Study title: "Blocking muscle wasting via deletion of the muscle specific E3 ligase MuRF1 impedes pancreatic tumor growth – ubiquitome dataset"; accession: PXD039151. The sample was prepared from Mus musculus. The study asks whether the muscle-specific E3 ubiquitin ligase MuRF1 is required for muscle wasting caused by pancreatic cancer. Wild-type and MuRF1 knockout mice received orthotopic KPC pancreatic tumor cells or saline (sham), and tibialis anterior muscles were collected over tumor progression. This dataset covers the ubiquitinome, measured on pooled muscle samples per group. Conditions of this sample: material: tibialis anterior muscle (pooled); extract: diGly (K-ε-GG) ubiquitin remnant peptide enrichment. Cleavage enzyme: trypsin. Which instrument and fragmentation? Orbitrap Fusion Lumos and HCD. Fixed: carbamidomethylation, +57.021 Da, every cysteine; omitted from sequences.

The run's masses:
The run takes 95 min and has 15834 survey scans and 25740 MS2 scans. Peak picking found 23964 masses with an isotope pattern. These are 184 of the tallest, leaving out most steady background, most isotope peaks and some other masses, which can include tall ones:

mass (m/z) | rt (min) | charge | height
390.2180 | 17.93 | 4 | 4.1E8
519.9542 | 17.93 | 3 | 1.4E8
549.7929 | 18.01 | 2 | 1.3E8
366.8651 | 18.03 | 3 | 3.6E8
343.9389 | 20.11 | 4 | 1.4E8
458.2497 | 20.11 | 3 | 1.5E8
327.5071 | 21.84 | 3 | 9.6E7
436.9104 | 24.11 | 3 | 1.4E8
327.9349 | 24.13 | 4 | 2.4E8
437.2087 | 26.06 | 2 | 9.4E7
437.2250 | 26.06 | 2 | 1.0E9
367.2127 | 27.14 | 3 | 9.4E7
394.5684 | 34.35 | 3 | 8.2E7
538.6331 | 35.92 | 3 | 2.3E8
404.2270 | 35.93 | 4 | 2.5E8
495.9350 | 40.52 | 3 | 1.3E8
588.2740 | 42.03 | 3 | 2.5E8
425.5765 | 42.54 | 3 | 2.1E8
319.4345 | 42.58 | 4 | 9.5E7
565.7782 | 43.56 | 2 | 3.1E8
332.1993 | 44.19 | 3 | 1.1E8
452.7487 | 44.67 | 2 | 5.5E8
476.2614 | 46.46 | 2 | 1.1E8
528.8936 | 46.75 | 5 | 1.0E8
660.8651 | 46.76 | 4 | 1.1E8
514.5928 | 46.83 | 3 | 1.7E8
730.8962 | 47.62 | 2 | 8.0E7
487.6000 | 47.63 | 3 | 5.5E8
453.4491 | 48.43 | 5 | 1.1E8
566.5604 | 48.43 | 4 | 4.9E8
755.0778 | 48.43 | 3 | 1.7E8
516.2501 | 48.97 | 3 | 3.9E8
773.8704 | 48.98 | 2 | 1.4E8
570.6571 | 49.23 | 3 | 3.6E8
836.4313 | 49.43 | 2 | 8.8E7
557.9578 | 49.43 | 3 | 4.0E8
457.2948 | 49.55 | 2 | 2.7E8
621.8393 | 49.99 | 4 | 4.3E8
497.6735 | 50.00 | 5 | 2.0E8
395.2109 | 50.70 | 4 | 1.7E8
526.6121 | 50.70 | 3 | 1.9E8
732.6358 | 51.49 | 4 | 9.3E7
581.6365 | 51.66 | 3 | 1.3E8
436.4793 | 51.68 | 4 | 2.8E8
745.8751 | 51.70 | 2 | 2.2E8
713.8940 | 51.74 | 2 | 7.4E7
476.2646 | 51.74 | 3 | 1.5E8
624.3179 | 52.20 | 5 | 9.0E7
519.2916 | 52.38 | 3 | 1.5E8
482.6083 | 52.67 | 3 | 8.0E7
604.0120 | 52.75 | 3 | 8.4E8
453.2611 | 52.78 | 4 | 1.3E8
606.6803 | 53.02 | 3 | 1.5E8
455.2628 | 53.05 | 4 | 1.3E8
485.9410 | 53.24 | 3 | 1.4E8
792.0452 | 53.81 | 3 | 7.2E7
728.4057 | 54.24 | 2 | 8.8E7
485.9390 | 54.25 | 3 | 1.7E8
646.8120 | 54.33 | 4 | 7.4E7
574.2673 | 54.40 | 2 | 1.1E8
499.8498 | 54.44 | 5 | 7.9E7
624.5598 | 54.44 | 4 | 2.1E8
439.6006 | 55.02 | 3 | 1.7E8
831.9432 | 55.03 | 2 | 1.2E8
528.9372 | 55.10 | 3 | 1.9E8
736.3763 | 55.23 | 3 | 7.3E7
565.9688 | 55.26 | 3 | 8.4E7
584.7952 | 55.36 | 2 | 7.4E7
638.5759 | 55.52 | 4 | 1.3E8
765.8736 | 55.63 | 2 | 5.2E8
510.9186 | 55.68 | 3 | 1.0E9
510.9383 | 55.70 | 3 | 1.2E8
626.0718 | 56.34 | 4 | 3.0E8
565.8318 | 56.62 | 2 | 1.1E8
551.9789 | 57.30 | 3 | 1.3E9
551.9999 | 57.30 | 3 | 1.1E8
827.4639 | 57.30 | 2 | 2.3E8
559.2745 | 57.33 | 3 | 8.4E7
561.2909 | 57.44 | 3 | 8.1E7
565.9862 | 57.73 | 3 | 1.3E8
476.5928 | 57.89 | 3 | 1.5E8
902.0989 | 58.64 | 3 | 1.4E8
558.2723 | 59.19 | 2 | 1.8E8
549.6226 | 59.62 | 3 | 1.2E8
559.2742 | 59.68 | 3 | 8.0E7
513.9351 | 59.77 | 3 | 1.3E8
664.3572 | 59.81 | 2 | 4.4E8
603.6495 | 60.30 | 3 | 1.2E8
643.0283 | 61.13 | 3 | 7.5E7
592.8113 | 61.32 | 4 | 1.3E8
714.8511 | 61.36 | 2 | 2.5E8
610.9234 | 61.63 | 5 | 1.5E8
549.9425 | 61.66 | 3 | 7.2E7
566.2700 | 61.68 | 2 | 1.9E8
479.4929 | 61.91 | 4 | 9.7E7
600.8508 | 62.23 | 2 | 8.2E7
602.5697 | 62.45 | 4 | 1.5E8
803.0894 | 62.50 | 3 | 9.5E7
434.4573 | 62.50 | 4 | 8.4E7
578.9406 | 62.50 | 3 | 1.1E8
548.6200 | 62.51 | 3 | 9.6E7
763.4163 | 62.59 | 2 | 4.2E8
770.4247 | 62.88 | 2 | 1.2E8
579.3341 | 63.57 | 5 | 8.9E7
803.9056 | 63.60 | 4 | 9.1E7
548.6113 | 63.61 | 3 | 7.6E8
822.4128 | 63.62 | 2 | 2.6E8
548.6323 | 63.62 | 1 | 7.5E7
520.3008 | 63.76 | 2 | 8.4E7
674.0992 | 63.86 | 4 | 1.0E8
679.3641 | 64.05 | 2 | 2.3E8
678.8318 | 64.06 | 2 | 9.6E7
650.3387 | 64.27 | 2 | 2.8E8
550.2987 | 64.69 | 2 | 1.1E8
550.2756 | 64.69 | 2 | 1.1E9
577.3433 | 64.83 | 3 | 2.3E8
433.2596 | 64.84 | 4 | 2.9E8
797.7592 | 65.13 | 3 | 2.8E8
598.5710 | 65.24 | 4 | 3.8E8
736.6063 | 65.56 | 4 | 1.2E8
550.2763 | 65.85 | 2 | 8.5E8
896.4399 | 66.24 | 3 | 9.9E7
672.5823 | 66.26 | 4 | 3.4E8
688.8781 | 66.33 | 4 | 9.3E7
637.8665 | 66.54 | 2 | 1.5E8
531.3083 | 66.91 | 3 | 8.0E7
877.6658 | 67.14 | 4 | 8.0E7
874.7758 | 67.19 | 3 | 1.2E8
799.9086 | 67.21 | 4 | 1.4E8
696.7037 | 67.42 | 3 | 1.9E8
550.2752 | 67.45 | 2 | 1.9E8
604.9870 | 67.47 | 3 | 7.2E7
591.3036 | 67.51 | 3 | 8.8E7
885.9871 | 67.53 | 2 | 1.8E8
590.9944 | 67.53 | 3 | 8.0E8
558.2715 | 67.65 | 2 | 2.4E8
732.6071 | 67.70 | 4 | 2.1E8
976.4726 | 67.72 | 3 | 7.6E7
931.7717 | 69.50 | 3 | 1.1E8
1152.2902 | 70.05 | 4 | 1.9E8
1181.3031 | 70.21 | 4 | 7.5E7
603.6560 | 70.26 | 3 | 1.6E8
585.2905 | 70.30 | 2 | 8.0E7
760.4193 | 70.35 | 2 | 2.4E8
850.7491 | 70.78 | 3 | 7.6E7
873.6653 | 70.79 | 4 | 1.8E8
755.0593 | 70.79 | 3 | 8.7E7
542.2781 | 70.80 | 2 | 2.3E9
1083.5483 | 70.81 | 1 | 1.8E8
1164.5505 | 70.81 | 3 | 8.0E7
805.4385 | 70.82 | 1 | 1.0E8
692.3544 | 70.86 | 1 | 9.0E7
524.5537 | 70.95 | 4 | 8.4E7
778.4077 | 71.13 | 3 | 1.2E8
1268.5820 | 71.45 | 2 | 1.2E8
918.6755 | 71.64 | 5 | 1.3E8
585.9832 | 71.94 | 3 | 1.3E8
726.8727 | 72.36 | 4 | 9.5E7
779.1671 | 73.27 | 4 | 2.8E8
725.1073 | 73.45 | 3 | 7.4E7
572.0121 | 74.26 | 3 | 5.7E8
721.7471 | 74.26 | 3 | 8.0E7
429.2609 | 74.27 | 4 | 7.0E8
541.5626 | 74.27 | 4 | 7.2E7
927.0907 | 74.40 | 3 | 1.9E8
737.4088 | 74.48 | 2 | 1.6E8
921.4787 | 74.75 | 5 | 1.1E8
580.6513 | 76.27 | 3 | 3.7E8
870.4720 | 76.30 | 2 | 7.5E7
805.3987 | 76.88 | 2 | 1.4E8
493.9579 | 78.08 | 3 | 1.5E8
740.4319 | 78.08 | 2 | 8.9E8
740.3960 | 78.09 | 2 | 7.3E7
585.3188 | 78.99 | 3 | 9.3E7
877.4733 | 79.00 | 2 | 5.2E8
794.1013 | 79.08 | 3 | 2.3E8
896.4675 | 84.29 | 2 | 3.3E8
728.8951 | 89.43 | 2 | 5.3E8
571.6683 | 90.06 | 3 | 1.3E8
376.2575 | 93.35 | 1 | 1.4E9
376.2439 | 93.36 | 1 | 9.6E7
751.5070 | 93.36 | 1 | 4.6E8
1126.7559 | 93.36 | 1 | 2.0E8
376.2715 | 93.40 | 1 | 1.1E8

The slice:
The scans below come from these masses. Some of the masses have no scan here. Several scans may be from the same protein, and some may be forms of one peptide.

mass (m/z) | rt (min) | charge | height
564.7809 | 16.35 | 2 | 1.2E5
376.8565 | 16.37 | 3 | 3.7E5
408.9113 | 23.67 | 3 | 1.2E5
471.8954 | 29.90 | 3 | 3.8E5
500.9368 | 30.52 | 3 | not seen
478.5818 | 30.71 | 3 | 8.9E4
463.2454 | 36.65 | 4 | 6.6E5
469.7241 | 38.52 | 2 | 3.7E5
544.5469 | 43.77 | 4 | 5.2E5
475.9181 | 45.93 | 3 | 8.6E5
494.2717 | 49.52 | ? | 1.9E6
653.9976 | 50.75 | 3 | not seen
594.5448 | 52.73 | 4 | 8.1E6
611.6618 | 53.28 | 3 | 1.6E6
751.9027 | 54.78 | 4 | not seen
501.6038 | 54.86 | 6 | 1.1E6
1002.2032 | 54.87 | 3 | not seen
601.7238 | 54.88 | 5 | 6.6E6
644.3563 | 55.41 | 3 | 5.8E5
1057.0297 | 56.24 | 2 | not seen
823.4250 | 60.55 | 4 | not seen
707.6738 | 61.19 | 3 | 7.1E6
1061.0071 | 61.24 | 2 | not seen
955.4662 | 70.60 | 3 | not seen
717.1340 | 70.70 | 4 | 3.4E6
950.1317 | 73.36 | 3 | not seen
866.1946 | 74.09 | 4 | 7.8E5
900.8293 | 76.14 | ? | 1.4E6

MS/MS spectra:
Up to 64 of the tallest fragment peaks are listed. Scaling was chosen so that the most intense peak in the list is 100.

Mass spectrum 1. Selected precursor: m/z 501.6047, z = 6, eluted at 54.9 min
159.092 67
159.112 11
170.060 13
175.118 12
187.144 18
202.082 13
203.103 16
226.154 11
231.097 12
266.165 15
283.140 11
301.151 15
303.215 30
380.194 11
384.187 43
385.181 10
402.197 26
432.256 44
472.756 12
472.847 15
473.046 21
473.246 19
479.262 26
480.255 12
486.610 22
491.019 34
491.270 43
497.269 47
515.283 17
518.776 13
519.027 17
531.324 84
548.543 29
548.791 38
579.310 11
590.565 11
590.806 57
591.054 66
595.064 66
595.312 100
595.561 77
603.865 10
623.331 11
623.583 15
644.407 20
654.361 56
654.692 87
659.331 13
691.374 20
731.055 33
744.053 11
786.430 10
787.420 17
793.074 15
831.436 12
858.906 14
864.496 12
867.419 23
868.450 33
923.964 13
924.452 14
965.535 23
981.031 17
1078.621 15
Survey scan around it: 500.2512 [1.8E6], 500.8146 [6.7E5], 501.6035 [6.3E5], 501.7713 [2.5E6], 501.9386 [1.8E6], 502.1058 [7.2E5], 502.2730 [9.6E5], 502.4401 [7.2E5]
Assignment: NSVTLIWTEPKYDGGHKLTGYIVEKR
Confidence: 99%
From: Titin (Ttn, A2ASS6)
Peak assignments: 175.118 = y1, 303.215 = y2, 432.256 = y3, 531.324 = y4, 266.165 = y4++, 644.407 = y5, 864.496 = y7, 965.535 = y8, 1078.621 = y9, 603.865 = y10++, 486.610 = y13+++, 868.450 = y15++, 579.310 = y15+++, 981.031 = y17++, 654.361 = y17+++, 731.055 = y19+++, 793.074 = y20+++, 202.082 = b2, 301.151 = b3, 402.197 = b4, 515.283 = b5, 283.140 = b3-H2O, 384.187 = b4-H2O, 497.269 = b5-H2O, 203.103 = TE-CO internal, 226.154 = PK internal, 231.097 = TE internal, 159.092 = imm W, 654.692 = y17+++ 13C

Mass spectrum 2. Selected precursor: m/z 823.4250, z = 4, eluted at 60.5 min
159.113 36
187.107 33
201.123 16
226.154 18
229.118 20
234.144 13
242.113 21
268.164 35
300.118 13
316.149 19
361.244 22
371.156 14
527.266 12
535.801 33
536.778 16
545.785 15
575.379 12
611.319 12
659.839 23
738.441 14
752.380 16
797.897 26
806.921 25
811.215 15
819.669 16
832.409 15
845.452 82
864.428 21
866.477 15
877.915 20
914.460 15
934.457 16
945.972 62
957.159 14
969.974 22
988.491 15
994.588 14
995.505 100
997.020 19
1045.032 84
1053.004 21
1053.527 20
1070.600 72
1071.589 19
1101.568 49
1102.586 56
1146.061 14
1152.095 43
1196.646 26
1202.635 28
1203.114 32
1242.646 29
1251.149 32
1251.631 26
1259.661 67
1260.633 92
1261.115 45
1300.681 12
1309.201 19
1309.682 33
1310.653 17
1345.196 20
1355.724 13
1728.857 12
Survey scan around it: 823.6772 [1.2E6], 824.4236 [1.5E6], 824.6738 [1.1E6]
Assignment: VSVESTAVNTTLVVYDCQKSDAGKYTITLK
Confidence: 99%
From: Titin (Ttn, A2ASS6)
Peak assignments: 361.244 = y3, 575.379 = y5, 738.441 = y6, 994.588 = y9, 1196.646 = y11, 806.921 = y14++, 864.428 = y15++, 945.972 = y16++, 995.505 = y17++, 1045.032 = y18++, 1101.568 = y19++, 1152.095 = y20++, 1259.661 = y22++, 1309.201 = y23++, 187.107 = b2, 988.491 = b10, 1202.635 = b12, 1251.149 = y22-NH3++, 1300.681 = y23-NH3++, 268.164 = b3-H2O, 159.113 = a2, 201.123 = VE-CO internal, 229.118 = VE internal, 316.149 = SVE internal
Likely co-fragmented peptide: TSVHSVVVGHSVEFECLALGDPKPQVTWSK [z=4] - 234.144 = y2, 845.452 = y7, 866.477 = b9, 1070.600 = y9, 1242.646 = y11, 1355.724 = y12

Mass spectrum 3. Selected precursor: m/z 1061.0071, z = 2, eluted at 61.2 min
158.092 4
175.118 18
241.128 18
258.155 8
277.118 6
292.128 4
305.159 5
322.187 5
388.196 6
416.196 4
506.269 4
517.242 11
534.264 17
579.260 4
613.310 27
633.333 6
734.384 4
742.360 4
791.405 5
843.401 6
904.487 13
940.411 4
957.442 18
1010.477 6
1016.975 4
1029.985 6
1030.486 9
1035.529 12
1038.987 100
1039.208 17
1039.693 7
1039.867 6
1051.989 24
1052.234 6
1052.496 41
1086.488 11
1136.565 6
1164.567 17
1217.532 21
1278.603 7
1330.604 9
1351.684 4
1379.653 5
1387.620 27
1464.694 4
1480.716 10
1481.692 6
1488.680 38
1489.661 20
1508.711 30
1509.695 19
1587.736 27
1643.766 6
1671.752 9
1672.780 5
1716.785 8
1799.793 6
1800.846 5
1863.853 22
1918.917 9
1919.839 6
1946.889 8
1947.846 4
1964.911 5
Assignment: TRFEVTGLMENTEYQFR
Confidence: 99%
From: Titin (Ttn, A2ASS6)
Peak assignments: 175.118 = y1, 322.187 = y2, 613.310 = y4, 742.360 = y5, 843.401 = y6, 957.442 = y7, 1086.488 = y8, 1217.532 = y9, 1330.604 = y10, 1387.620 = y11, 1488.680 = y12, 1587.736 = y13, 1716.785 = y14, 1863.853 = y15, 1010.477 = y16++, 258.155 = b2, 534.264 = b4, 633.333 = b5, 734.384 = b6, 791.405 = b7, 904.487 = b8, 1035.529 = b9, 1164.567 = b10, 1278.603 = b11, 1379.653 = b12, 1508.711 = b13, 1671.752 = b14, 1799.793 = b15, 1946.889 = b16, 158.092 = y1-NH3, 305.159 = y2-NH3, 940.411 = y7-NH3, 241.128 = b2-NH3, 388.196 = b3-NH3, 517.242 = b4-NH3, 506.269 = a4, 1643.766 = a14, 1051.989 = prec-H2O++, 1052.496 = prec-NH3++, 277.118 = FE internal, 292.128 = YQ internal

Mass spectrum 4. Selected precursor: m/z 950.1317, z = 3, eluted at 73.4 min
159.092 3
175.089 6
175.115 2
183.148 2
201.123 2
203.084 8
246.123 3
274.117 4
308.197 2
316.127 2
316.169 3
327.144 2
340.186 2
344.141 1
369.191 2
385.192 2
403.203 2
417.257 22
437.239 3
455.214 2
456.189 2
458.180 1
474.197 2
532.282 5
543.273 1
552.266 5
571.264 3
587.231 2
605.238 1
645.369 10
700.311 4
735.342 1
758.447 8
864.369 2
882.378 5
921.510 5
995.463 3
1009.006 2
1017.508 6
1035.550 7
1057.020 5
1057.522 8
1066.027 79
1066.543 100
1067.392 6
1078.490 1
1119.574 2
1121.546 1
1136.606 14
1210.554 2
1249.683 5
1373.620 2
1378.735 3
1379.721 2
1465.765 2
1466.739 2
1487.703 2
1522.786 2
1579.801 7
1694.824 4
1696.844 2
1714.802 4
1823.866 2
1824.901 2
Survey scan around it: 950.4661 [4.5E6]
Assignment: AMLSWEPPLEDGGSEITNYIIDK[GG]R
Confidence: 99%
From: Titin (Ttn, A2ASS6)
Peak assignments: 417.257 = y2, 532.282 = y3, 645.369 = y4, 758.447 = y5, 921.510 = y6, 1035.550 = y7, 1136.606 = y8, 1249.683 = y9, 1378.735 = y10, 1465.765 = y11, 1522.786 = y12, 1579.801 = y13, 1694.824 = y14, 1823.866 = y15, 1017.508 = y17++, 1066.027 = y18++, 203.084 = b2, 316.169 = b3, 403.203 = b4, 1119.574 = y8-NH3, 1009.006 = y17-NH3++, 1057.020 = y18-H2O++, 1057.522 = y18-NH3++, 1121.546 = y19-H2O++, 385.192 = b4-H2O, 571.264 = b5-H2O, 700.311 = b6-H2O, 175.089 = a2, 201.123 = LS internal, 246.123 = SW-CO internal, 274.117 = SW internal, 308.197 = PPL internal, 316.127 = WE internal, 340.186 = PLE internal, 437.239 = EPPL internal, 455.214 = PLED internal, 552.266 = PPLED internal, 159.092 = imm W

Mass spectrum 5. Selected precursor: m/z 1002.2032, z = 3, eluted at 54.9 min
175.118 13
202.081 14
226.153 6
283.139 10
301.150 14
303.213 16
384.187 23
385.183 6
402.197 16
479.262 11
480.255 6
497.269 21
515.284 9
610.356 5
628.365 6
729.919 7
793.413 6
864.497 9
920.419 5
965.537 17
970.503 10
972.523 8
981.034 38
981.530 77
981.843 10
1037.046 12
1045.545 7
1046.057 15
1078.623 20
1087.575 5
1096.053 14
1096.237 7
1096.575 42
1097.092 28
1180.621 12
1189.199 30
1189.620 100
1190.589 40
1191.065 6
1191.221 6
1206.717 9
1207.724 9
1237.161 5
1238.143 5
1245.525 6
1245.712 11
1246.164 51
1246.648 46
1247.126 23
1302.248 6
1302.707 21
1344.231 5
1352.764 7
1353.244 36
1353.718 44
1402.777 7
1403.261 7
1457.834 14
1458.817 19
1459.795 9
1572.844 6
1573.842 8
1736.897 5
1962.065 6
Same neutral mass as scan 1, in a different charge state and at about the same time. Shared peaks include that scan's b4, b5, y1, y2, y7, y8, y9 and y17++.
Assignment: NSVTLIWTEPKYDGGHKLTGYIVEKR
Confidence: 99%
From: Titin (Ttn, A2ASS6)
Peak assignments: 175.118 = y1, 303.213 = y2, 864.497 = y7, 965.537 = y8, 1078.623 = y9, 1206.717 = y10, 1457.834 = y13, 1572.844 = y14, 981.034 = y17++, 1045.545 = y18++, 202.081 = b2, 301.150 = b3, 402.197 = b4, 515.284 = b5, 628.365 = b6, 972.523 = y17-NH3++, 1037.046 = y18-NH3++, 1087.575 = y19-NH3++, 283.139 = b3-H2O, 384.187 = b4-H2O, 497.269 = b5-H2O, 610.356 = b6-H2O, 981.530 = y17++ 13C, 1207.724 = y10 13C, 1573.842 = y14 13C

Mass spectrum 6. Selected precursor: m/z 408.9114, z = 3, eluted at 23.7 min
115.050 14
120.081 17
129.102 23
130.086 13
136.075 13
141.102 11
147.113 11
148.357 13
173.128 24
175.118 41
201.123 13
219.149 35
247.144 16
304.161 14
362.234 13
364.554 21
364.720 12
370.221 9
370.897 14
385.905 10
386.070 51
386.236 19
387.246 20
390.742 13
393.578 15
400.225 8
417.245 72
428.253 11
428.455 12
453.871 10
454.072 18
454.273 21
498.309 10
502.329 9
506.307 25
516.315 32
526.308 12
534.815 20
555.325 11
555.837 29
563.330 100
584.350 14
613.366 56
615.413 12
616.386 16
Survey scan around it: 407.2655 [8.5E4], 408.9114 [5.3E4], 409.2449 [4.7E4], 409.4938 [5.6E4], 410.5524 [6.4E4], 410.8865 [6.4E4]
Assignment: VNRK[GG]PVIER
Confidence: 99%
From: Titin (Ttn, A2ASS6)
Peak assignments: 175.118 = y1, 304.161 = y2, 417.245 = y3, 516.315 = y4, 613.366 = y5, 428.253 = y6++, 506.307 = y7++, 563.330 = y8++, 370.221 = b3, 400.225 = y3-NH3, 498.309 = y4-H2O

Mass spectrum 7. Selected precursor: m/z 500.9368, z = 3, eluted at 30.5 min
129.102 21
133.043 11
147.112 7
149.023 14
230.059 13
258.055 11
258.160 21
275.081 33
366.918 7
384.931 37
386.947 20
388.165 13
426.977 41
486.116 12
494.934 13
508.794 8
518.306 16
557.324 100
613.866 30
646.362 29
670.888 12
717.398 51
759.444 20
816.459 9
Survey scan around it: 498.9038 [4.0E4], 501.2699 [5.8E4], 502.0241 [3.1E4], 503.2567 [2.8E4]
Assignment: CNLPEKLQK[GG]TR
Confidence: 99%
From: Titin (Ttn, A2ASS6)
Peak assignments: 518.306 = y3, 646.362 = y4, 759.444 = y5, 508.794 = y7++, 557.324 = y8++, 613.866 = y9++, 670.888 = y10++, 275.081 = b2, 388.165 = b3, 258.160 = y2-H2O, 258.055 = b2-NH3, 133.043 = a1, 494.934 = prec-H2O+++

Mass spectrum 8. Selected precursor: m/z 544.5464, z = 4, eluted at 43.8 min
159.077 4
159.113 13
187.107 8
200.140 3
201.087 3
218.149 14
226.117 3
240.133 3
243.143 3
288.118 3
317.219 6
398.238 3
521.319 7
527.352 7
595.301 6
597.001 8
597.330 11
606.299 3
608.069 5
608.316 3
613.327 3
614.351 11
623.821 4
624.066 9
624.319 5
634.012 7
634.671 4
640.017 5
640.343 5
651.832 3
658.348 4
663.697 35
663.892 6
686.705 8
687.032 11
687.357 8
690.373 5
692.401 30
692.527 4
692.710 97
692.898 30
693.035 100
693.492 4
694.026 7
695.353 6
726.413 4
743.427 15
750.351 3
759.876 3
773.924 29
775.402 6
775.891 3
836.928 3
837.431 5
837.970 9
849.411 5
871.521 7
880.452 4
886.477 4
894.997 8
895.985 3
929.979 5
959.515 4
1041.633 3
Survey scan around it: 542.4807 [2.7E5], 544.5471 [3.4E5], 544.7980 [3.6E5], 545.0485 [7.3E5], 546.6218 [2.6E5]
Assignment: VSAENKYGVGEGLKSEPIVAK
Confidence: 99%
From: Titin (Ttn, A2ASS6)
Peak assignments: 218.149 = y2, 317.219 = y3, 159.113 = y3++, 527.352 = y5, 743.427 = y7, 871.521 = y8, 1041.633 = y10, 521.319 = y10++, 614.351 = y12++, 663.892 = y13++, 692.401 = y14++, 773.924 = y15++, 837.970 = y16++, 894.997 = y17++, 597.001 = y17+++, 959.515 = y18++, 640.017 = y18+++, 663.697 = y19+++, 692.710 = y20+++, 187.107 = b2, 849.411 = b8, 929.979 = b18++, 200.140 = y2-H2O, 726.413 = y7-NH3, 886.477 = y17-NH3++, 240.133 = b3-H2O, 159.077 = SA internal, 201.087 = AE internal, 288.118 = SAE internal, 692.898 = y14++ 13C

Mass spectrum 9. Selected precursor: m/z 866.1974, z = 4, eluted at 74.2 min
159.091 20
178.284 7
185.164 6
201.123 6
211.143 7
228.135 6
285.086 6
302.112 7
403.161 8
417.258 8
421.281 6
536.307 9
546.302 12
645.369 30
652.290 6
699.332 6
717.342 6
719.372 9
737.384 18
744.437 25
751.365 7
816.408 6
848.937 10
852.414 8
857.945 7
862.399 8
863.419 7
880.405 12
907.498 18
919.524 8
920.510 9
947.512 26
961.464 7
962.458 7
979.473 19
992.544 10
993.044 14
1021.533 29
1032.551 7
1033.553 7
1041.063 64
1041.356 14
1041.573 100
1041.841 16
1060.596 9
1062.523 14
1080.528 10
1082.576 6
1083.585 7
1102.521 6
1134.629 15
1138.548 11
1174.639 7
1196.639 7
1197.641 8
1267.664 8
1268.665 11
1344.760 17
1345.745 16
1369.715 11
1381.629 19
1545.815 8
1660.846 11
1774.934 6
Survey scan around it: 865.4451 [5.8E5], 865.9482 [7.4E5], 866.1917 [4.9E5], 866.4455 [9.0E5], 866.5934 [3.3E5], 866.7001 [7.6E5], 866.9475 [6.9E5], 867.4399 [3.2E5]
Assignment: EVSKDSAYVTWDPPIIDGGSPIINYVVEK[GG]R
Confidence: 99%
From: Titin (Ttn, A2ASS6)
Peak assignments: 417.258 = y2, 546.302 = y3, 645.369 = y4, 744.437 = y5, 907.498 = y6, 1021.533 = y7, 1134.629 = y8, 1344.760 = y10, 1660.846 = y14, 992.544 = y17++, 1041.063 = y18++, 717.342 = b7, 880.405 = b8, 979.473 = b9, 1080.528 = b10, 1381.629 = b12, 1032.551 = y18-NH3++, 699.332 = b7-H2O, 862.399 = b8-H2O, 961.464 = b9-H2O, 962.458 = b9-NH3, 1062.523 = b10-H2O, 201.123 = a2, 852.414 = a8, 211.143 = PI internal, 228.135 = IN internal, 302.112 = WD internal, 403.161 = TWD internal, 421.281 = PPII internal, 536.307 = PPIID internal, 159.091 = imm W, 993.044 = y17++ 13C, 1041.573 = y18++ 13C

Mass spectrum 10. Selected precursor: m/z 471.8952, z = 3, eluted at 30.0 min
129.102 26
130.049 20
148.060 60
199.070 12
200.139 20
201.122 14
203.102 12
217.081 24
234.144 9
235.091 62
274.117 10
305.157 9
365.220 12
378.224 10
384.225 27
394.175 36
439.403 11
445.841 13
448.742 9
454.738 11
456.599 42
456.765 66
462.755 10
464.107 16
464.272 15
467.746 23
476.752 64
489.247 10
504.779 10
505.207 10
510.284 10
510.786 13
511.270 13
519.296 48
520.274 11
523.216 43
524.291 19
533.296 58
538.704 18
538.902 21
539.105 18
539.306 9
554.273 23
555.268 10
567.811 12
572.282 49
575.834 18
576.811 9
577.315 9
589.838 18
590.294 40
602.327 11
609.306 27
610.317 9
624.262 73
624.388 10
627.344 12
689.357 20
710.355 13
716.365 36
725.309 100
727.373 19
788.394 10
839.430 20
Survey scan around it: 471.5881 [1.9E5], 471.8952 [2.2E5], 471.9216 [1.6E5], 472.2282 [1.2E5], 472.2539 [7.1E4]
Assignment: KSWSTVTTECSK
Confidence: 99%
From: Titin (Ttn, A2ASS6)
Peak assignments: 234.144 = y2, 394.175 = y3, 523.216 = y4, 624.262 = y5, 725.309 = y6, 489.247 = b4, 590.294 = b5, 689.357 = b6, 129.102 = y1-H2O, 505.207 = y4-H2O, 572.282 = b5-H2O

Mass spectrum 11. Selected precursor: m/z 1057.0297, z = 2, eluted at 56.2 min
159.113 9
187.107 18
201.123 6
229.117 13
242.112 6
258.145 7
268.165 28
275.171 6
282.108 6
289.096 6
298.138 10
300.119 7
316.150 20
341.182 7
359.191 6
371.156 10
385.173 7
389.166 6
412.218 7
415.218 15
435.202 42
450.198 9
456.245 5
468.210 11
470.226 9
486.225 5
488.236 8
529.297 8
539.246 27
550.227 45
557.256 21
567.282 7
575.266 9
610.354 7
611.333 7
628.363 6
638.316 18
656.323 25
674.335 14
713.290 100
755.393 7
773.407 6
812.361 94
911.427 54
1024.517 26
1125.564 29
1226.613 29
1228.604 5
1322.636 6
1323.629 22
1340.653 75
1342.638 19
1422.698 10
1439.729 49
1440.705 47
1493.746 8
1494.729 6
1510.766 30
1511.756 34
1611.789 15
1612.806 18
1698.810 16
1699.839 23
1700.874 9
Assignment: VSVESTAVNTTLVVYDCQK
Confidence: 99%
From: Titin (Ttn, A2ASS6)
Peak assignments: 275.171 = y2, 435.202 = y3, 550.227 = y4, 713.290 = y5, 812.361 = y6, 911.427 = y7, 1024.517 = y8, 1125.564 = y9, 1226.613 = y10, 1340.653 = y11, 1439.729 = y12, 1510.766 = y13, 1611.789 = y14, 1698.810 = y15, 187.107 = b2, 415.218 = b4, 674.335 = b7, 773.407 = b8, 258.145 = y2-NH3, 1322.636 = y11-H2O, 1323.629 = y11-NH3, 1422.698 = y12-NH3, 1493.746 = y13-NH3, 268.165 = b3-H2O, 656.323 = b7-H2O, 755.393 = b8-H2O, 159.113 = a2, 201.123 = VE-CO internal, 229.117 = VE internal, 289.096 = CQ internal, 298.138 = SVE-H2O internal, 316.150 = SVE internal, 359.191 = STAV internal, 389.166 = ESTA internal, 1511.756 = y13 13C

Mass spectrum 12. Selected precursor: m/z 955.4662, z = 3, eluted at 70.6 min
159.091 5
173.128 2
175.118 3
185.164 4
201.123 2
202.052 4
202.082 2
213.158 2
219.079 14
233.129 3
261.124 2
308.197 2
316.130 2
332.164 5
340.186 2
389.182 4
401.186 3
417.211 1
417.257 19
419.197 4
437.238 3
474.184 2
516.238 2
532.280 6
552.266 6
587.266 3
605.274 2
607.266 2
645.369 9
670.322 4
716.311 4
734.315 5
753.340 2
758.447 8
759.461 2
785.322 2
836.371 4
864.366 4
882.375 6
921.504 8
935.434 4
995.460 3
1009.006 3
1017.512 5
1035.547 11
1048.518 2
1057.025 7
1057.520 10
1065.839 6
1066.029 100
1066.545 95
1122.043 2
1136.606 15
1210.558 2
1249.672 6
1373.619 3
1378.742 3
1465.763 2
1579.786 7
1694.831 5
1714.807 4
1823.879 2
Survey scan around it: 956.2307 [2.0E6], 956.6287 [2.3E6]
Compared with scan 4, this peptide measures about 16.00 Da heavier. Recurring here: that scan's y9, y10, y11, y13, y14, y15, y17++ and y18++. Shifted by that mass: scan 4's b3 to 332.164, b4 to 419.197.
Assignment: AM[Oxidation]LSWEPPLEDGGSEITNYIIDK[GG]R
Confidence: 99%
From: Titin (Ttn, A2ASS6)
Peak assignments: 175.118 = y1, 417.257 = y2, 532.280 = y3, 645.369 = y4, 758.447 = y5, 921.504 = y6, 1035.547 = y7, 1136.606 = y8, 1249.672 = y9, 1378.742 = y10, 1465.763 = y11, 1579.786 = y13, 1694.831 = y14, 1823.879 = y15, 1017.512 = y17++, 1066.029 = y18++, 219.079 = b2, 332.164 = b3, 419.197 = b4, 605.274 = b5, 734.315 = b6, 1009.006 = y17-NH3++, 1057.025 = y18-H2O++, 1057.520 = y18-NH3++, 1122.043 = y19-NH3++, 401.186 = b4-H2O, 587.266 = b5-H2O, 670.322 = b6-CH4SO, 716.311 = b6-H2O, 173.128 = LS-CO internal, 201.123 = LS internal, 202.082 = GGS internal, 261.124 = M[Oxidation]L internal, 308.197 = PPL internal, 316.130 = WE internal, 340.186 = PLE internal, 437.238 = EPPL internal, 552.266 = PPLED internal, 159.091 = imm W

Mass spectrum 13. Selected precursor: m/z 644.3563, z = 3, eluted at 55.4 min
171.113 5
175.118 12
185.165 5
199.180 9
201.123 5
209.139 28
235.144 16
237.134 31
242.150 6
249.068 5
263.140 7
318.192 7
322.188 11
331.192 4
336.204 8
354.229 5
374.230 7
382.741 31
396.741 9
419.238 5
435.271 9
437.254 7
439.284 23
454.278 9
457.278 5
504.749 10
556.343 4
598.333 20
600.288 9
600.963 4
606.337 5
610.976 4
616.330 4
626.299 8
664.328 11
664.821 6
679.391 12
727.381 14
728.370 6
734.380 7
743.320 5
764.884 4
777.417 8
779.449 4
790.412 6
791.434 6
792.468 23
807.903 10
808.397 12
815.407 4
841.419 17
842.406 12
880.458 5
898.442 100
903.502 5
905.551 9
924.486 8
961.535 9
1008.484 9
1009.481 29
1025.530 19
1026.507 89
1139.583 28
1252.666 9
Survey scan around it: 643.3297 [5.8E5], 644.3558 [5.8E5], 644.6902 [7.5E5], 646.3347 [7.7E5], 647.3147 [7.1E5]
Assignment: HVVTK[GG]LIQGNEYLFR
Confidence: 99%
From: Titin (Ttn, A2ASS6)
Peak assignments: 175.118 = y1, 322.188 = y2, 435.271 = y3, 598.333 = y4, 727.381 = y5, 841.419 = y6, 898.442 = y7, 1026.507 = y8, 1139.583 = y9, 1252.666 = y10, 237.134 = b2, 336.204 = b3, 437.254 = b4, 679.391 = b5, 792.468 = b6, 396.741 = b6++, 905.551 = b7, 1008.484 = y8-H2O, 1009.481 = y8-NH3, 504.749 = y8-H2O++, 318.192 = b3-H2O, 419.238 = b4-H2O, 331.192 = b5-H2O++, 209.139 = a2, 201.123 = VT internal, 242.150 = IQ internal, 457.278 = TK[GG]L internal, 556.343 = VTK[GG]L internal

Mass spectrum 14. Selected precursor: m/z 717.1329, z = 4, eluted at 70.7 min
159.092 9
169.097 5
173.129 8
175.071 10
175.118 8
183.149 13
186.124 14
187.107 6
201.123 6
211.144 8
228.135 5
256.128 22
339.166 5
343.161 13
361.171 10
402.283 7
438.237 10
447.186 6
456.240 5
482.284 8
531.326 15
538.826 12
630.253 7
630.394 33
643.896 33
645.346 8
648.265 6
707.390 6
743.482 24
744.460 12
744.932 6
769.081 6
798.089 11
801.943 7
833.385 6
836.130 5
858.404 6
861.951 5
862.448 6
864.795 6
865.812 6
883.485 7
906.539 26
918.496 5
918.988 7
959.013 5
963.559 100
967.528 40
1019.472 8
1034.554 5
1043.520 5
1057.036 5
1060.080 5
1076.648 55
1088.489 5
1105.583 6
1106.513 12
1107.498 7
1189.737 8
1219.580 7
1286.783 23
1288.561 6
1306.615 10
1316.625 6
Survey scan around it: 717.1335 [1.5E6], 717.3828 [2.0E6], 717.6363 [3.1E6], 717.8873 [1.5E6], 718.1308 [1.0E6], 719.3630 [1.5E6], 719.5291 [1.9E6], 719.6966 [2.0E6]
Assignment: SSVSLSWGKPAYDGGSPIIGYLVEVKR
Confidence: 99%
From: Titin (Ttn, A2ASS6)
Peak assignments: 175.118 = y1, 402.283 = y3, 531.326 = y4, 630.394 = y5, 743.482 = y6, 906.539 = y7, 963.559 = y8, 482.284 = y8++, 1076.648 = y9, 538.826 = y9++, 1189.737 = y10, 1286.783 = y11, 643.896 = y11++, 801.943 = y15++, 883.485 = y16++, 918.988 = y17++, 967.528 = y18++, 645.346 = y18+++, 1060.080 = y20++, 769.081 = y21+++, 798.089 = y22+++, 864.795 = y24+++, 175.071 = b2, 361.171 = b4, 959.013 = y18-NH3++, 256.128 = b3-H2O, 343.161 = b4-H2O, 456.240 = b5-H2O, 169.097 = PA internal, 173.129 = SL-CO internal, 183.149 = PI-CO internal, 186.124 = GK internal, 187.107 = SV internal, 201.123 = SL internal, 211.144 = PI internal, 447.186 = PAYD internal, 159.092 = imm W

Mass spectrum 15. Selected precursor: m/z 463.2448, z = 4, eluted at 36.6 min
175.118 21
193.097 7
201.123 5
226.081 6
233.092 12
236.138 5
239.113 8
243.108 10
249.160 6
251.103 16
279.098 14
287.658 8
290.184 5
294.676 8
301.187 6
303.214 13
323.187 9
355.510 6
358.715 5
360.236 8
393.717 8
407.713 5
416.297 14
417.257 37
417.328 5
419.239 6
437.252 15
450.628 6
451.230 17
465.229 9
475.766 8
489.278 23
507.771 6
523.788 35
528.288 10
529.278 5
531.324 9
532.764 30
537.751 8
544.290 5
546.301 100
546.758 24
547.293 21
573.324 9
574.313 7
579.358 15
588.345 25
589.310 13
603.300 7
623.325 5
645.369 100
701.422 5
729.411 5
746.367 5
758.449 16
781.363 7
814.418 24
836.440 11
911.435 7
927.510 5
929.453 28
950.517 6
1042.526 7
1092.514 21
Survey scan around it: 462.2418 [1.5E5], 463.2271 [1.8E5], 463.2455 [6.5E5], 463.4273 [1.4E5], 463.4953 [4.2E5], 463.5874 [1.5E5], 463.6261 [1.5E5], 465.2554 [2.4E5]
Assignment: YDGGHKLTGYIVEK[GG]R
Confidence: 99%
From: Titin (Ttn, A2ASS6)
Peak assignments: 175.118 = y1, 417.257 = y2, 546.301 = y3, 645.369 = y4, 323.187 = y4++, 758.449 = y5, 729.411 = y11++, 279.098 = b2, 929.453 = b9, 465.229 = b9++, 1092.514 = b10, 546.758 = b10++, 603.300 = b11++, 528.288 = y3-H2O, 529.278 = y3-NH3, 911.435 = b9-H2O, 537.751 = b10-H2O++, 251.103 = a2
Likely co-fragmented peptide: HTVVHLACM[Oxidation]CHSFHYIKR [z=5] - 239.113 = b2, 303.214 = y2, 416.297 = y3, 437.252 = b4, 574.313 = b5, 579.358 = y4, 950.517 = y7

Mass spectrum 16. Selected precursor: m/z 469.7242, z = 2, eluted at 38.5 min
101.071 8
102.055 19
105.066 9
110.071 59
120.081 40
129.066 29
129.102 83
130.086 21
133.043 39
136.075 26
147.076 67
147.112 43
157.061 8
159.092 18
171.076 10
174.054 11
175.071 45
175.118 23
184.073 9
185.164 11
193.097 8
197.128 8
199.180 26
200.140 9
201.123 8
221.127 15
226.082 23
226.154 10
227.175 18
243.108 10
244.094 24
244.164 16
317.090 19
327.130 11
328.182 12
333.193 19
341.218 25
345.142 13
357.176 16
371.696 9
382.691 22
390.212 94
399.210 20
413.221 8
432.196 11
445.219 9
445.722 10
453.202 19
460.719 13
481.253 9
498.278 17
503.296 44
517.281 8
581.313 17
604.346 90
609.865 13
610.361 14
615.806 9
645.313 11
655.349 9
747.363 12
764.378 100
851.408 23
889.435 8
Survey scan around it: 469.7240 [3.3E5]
Assignment: SSCTIGWK
Confidence: 99%
From: Titin (Ttn, A2ASS6)
Peak assignments: 147.112 = y1, 333.193 = y2, 390.212 = y3, 503.296 = y4, 604.346 = y5, 764.378 = y6, 382.691 = y6++, 851.408 = y7, 175.071 = b2, 129.102 = y1-H2O, 130.086 = y1-NH3, 157.061 = b2-H2O, 317.090 = b3-H2O, 147.076 = a2, 460.719 = prec-H2O++, 133.043 = imm C(cam), 159.092 = imm W

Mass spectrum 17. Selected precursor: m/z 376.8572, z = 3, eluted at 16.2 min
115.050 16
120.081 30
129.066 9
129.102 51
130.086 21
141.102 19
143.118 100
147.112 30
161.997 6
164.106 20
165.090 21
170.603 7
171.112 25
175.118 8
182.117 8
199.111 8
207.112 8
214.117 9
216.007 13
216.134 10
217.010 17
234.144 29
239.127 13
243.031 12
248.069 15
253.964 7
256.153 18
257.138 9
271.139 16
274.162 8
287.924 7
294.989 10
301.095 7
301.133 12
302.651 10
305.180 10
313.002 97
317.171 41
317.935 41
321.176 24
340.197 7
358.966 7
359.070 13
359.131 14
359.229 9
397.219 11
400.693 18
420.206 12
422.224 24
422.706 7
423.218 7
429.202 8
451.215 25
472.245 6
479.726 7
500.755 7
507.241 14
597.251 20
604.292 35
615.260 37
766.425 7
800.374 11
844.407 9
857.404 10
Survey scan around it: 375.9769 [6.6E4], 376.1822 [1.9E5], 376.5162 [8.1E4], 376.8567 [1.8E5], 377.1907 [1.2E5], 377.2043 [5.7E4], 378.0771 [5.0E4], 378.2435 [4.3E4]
Assignment: AGPGK[GG]PSDASK
Confidence: 90%
From: Titin (Ttn, A2ASS6)
Peak assignments: 147.112 = y1, 234.144 = y2, 305.180 = y3, 420.206 = y4, 507.241 = y5, 604.292 = y6, 302.651 = y6++, 500.755 = y9++, 129.066 = b2, 129.102 = y1-H2O, 130.086 = y1-NH3, 216.134 = y2-H2O

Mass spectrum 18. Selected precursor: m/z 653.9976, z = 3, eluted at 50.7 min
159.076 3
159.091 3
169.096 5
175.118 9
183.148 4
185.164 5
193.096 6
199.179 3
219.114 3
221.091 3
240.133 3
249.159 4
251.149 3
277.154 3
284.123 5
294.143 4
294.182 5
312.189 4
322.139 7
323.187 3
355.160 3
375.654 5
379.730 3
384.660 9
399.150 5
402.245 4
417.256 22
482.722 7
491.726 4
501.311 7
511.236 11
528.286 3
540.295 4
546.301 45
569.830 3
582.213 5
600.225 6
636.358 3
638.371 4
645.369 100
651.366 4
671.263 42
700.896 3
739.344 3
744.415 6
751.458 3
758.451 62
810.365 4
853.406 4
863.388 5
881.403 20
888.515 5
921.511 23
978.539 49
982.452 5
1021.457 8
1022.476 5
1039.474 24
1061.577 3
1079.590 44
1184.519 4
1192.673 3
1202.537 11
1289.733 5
Assignment: APADDGGSPITGYLVEK[GG]R
Confidence: 99%
From: Titin (Ttn, A2ASS6)
Peak assignments: 175.118 = y1, 417.256 = y2, 546.301 = y3, 645.369 = y4, 323.187 = y4++, 758.451 = y5, 379.730 = y5++, 921.511 = y6, 978.539 = y7, 1079.590 = y8, 540.295 = y8++, 1192.673 = y9, 1289.733 = y10, 169.096 = b2, 240.133 = b3, 355.160 = b4, 671.263 = b8, 881.403 = b10, 982.452 = b11, 1039.474 = b12, 1202.537 = b13, 528.286 = y3-H2O, 1061.577 = y8-H2O, 636.358 = y10-H2O++, 863.388 = b10-H2O, 1021.457 = b12-H2O, 1184.519 = b13-H2O, 853.406 = a10, 159.076 = TG internal, 193.096 = GY-CO internal, 221.091 = GY internal, 249.159 = YL-CO internal, 277.154 = YL internal, 284.123 = PAD internal, 322.139 = TGY internal, 399.150 = PADD internal

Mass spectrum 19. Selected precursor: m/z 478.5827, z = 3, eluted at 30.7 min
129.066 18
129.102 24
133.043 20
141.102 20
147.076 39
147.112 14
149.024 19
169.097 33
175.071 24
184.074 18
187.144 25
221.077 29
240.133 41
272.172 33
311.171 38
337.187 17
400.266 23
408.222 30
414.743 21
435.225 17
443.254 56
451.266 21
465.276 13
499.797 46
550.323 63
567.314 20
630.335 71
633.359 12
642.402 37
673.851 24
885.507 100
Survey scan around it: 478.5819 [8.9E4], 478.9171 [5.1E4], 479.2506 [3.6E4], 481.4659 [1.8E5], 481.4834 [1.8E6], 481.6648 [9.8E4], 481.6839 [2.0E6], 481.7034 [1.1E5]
Relative to scan 16, this peptide measures about 495.29 Da heavier. The peaks in common include that scan's b2. Shifted by that mass, divided by the ion's charge: that scan's y1 to 642.402 (y4 here), y3 to 885.507 (y6 here), y6++ to 630.335 (y9++ here).
Assignment: SSCTIGWK[GG]KPR
Confidence: 98%
From: Titin (Ttn, A2ASS6)
Peak assignments: 272.172 = y2, 400.266 = y3, 642.402 = y4, 414.743 = y5++, 885.507 = y6, 443.254 = y6++, 499.797 = y7++, 550.323 = y8++, 630.335 = y9++, 673.851 = y10++, 175.071 = b2, 147.076 = a2, 133.043 = imm C(cam)

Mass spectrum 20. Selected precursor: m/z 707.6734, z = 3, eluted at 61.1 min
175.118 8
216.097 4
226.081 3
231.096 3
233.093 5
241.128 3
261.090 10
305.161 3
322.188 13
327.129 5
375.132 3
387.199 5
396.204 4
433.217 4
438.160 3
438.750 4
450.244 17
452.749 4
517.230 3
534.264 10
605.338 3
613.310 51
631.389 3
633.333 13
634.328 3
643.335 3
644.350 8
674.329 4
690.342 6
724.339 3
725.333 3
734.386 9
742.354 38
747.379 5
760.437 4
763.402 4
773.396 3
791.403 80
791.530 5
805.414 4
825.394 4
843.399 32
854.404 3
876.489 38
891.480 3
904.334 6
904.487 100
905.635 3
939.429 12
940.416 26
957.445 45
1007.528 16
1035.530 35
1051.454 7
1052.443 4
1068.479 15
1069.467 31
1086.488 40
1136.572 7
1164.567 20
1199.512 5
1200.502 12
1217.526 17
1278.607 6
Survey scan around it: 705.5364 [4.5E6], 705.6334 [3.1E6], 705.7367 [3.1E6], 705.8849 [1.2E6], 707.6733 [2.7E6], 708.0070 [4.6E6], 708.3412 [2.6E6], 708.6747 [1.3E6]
The same neutral mass as scan 3, in a different charge state and at about the same time. The peaks in common include scan 3's y1, y2, y4, y5, y6, y7, y8 and y9.
Assignment: TRFEVTGLMENTEYQFR
Confidence: 98%
From: Titin (Ttn, A2ASS6)
Peak assignments: 175.118 = y1, 322.188 = y2, 450.244 = y3, 613.310 = y4, 742.354 = y5, 843.399 = y6, 957.445 = y7, 1086.488 = y8, 1217.526 = y9, 534.264 = b4, 633.333 = b5, 734.386 = b6, 791.403 = b7, 396.204 = b7++, 904.487 = b8, 452.749 = b8++, 1035.530 = b9, 1164.567 = b10, 1278.607 = b11, 690.342 = b12++, 305.161 = y2-NH3, 433.217 = y3-NH3, 724.339 = y5-H2O, 725.333 = y5-NH3, 825.394 = y6-H2O, 939.429 = y7-H2O, 940.416 = y7-NH3, 1068.479 = y8-H2O, 1069.467 = y8-NH3, 1199.512 = y9-H2O, 1200.502 = y9-NH3, 241.128 = b2-NH3, 773.396 = b7-H2O, 387.199 = b7-H2O++, 605.338 = a5, 876.489 = a8, 1007.528 = a9, 1136.572 = a10, 216.097 = NT internal, 231.096 = TE internal, 233.093 = ME-CO internal, 261.090 = ME internal, 375.132 = MEN internal

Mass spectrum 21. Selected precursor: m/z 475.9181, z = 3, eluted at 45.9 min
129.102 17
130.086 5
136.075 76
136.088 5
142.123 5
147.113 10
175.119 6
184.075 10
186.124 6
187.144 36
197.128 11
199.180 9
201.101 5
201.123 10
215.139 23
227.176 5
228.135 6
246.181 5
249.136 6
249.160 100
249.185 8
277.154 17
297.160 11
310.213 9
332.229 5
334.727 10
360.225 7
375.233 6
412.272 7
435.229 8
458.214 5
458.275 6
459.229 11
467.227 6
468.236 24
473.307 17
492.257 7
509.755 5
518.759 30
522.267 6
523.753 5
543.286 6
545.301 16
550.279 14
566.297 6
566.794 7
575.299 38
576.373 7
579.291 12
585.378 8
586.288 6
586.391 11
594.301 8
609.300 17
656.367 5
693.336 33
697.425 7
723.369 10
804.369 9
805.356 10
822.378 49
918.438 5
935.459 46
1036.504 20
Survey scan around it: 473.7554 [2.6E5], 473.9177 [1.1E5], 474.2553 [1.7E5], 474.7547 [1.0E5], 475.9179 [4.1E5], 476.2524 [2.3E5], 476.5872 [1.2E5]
Assignment: YILTLENSCGKK
Confidence: 99%
From: Titin (Ttn, A2ASS6)
Peak assignments: 147.113 = y1, 332.229 = y3, 492.257 = y4, 579.291 = y5, 693.336 = y6, 822.378 = y7, 935.459 = y8, 468.236 = y8++, 1036.504 = y9, 518.759 = y9++, 575.299 = y10++, 277.154 = b2, 129.102 = y1-H2O, 130.086 = y1-NH3, 804.369 = y7-H2O, 805.356 = y7-NH3, 918.438 = y8-NH3, 459.229 = y8-H2O++, 509.755 = y9-H2O++, 566.297 = y10-H2O++, 249.160 = a2, 186.124 = GK internal, 187.144 = LT-CO internal, 197.128 = LT-H2O internal, 199.180 = IL-CO internal, 215.139 = LT internal, 227.176 = IL internal, 136.075 = imm Y, 566.794 = y10-H2O++ 13C

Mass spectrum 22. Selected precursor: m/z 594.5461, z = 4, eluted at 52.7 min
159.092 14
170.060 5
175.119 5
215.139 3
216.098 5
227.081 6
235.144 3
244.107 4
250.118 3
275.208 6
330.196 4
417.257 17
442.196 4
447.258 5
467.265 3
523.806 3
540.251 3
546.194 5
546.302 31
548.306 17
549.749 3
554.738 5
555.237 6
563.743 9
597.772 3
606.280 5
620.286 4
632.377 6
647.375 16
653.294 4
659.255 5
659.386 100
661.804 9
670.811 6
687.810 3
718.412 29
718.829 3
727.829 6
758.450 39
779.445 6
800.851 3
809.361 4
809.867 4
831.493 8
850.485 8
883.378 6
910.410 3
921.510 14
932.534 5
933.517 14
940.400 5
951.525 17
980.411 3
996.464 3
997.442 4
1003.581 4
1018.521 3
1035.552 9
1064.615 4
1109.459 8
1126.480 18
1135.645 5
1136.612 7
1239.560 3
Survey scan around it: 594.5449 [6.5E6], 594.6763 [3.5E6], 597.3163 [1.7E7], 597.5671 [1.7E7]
Assignment: WGPPKDDGGSEITNYVLEK[GG]R
Confidence: 99%
From: Titin (Ttn, A2ASS6)
Peak assignments: 175.119 = y1, 417.257 = y2, 546.302 = y3, 659.386 = y4, 330.196 = y4++, 758.450 = y5, 921.510 = y6, 1035.552 = y7, 1136.612 = y8, 244.107 = b2, 910.410 = b9, 997.442 = b10, 1126.480 = b11, 563.743 = b11++, 1239.560 = b12, 620.286 = b12++, 670.811 = b13++, 727.829 = b14++, 809.361 = b15++, 1018.521 = y7-NH3, 548.306 = b5-H2O, 980.411 = b10-NH3, 1109.459 = b11-NH3, 554.738 = b11-H2O++, 555.237 = b11-NH3++, 661.804 = b13-H2O++, 718.829 = b14-H2O++, 800.851 = b15-NH3++, 215.139 = IT internal, 216.098 = TN internal, 159.092 = imm W, 809.867 = b15++ 13C

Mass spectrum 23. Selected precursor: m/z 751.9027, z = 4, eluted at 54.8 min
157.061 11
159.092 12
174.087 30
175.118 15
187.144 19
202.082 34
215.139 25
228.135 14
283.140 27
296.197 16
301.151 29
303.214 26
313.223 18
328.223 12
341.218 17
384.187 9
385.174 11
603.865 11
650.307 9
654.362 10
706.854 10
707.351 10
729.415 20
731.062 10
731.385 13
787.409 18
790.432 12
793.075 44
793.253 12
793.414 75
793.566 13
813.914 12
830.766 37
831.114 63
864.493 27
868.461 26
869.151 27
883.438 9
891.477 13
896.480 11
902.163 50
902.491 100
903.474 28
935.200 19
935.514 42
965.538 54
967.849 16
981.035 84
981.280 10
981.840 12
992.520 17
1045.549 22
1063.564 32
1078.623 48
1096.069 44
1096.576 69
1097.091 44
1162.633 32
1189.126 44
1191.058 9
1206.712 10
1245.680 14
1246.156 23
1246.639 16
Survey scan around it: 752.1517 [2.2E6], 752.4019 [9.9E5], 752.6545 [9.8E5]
The same neutral mass as scan 1, at another charge and at about the same time. Shared peaks include that scan's y8, y9, y10++, y15++, y17++, y17+++, y19+++ and y20+++.
Assignment: NSVTLIWTEPKYDGGHKLTGYIVEKR
Confidence: 99%
From: Titin (Ttn, A2ASS6)
Peak assignments: 175.118 = y1, 303.214 = y2, 864.493 = y7, 965.538 = y8, 1078.623 = y9, 1206.712 = y10, 603.865 = y10++, 729.415 = y13++, 868.461 = y15++, 981.035 = y17++, 654.362 = y17+++, 1045.549 = y18++, 1096.069 = y19++, 731.062 = y19+++, 1189.126 = y20++, 793.075 = y20+++, 1245.680 = y21++, 830.766 = y21+++, 902.163 = y23+++, 202.082 = b2, 301.151 = b3, 790.432 = y6-NH3, 283.140 = b3-H2O, 384.187 = b4-H2O, 385.174 = b4-NH3, 174.087 = a2, 187.144 = TL-CO internal, 215.139 = TL internal, 328.223 = TLI internal, 159.092 = imm W, 793.414 = y20+++ 13C, 902.491 = y23+++ 13C, 1096.576 = y19++ 13C
Likely co-fragmented peptide: AVGIVATTGVSTEIGK [z=2] - 228.135 = b3, 341.218 = b4, 891.477 = y9, 992.520 = y10, 1063.564 = y11, 1162.633 = y12

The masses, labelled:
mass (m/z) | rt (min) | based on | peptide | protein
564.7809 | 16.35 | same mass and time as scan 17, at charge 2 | AGPGK[GG]PSDASK | Ttn
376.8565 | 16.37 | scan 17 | AGPGK[GG]PSDASK | Ttn
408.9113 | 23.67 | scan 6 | VNRK[GG]PVIER | Ttn
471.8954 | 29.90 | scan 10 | KSWSTVTTECSK | Ttn
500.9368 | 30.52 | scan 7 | CNLPEKLQK[GG]TR | Ttn
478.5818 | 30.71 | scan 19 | SSCTIGWK[GG]KPR | Ttn
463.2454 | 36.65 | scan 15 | YDGGHKLTGYIVEK[GG]R | Ttn
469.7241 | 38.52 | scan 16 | SSCTIGWK | Ttn
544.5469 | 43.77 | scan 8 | VSAENKYGVGEGLKSEPIVAK | Ttn
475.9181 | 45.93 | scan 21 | YILTLENSCGKK | Ttn
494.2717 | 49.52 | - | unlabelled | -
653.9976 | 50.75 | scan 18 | APADDGGSPITGYLVEK[GG]R | Ttn
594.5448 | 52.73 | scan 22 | WGPPKDDGGSEITNYVLEK[GG]R | Ttn
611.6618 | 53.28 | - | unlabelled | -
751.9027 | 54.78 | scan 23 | NSVTLIWTEPKYDGGHKLTGYIVEKR | Ttn
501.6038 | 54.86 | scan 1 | NSVTLIWTEPKYDGGHKLTGYIVEKR | Ttn
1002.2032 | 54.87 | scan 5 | NSVTLIWTEPKYDGGHKLTGYIVEKR | Ttn
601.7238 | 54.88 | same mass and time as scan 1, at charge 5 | NSVTLIWTEPKYDGGHKLTGYIVEKR | Ttn
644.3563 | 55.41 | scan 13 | HVVTK[GG]LIQGNEYLFR | Ttn
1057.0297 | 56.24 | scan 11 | VSVESTAVNTTLVVYDCQK | Ttn
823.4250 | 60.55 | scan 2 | VSVESTAVNTTLVVYDCQKSDAGKYTITLK | Ttn
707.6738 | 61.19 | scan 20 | TRFEVTGLMENTEYQFR | Ttn
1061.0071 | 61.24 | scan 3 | TRFEVTGLMENTEYQFR | Ttn
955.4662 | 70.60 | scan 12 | AM[Oxidation]LSWEPPLEDGGSEITNYIIDK[GG]R | Ttn
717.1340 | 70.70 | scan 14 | SSVSLSWGKPAYDGGSPIIGYLVEVKR | Ttn
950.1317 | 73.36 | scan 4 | AMLSWEPPLEDGGSEITNYIIDK[GG]R | Ttn
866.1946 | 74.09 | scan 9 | EVSKDSAYVTWDPPIIDGGSPIINYVVEK[GG]R | Ttn
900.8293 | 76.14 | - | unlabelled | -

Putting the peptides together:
- Scans 1, 2, 3, 4, 5, 6, 7, 8, 9, 10, 11, 12, 13, 14, 15, 16, 17, 18, 19, 20, 21, 22 and 23: 19 peptides of Titin (Ttn, A2ASS6). These scans cover residues 21194-21217, 21299-21316, 21326-21334, 21357-21367, 21392-21418, 21427-21452, 21553-21564, 21586-21615, 21620-21631, 21687-21697, 21818-21847, 21886-21905, 21939-21959, 22077-22102 and 22320-22334 of its 35213 residues.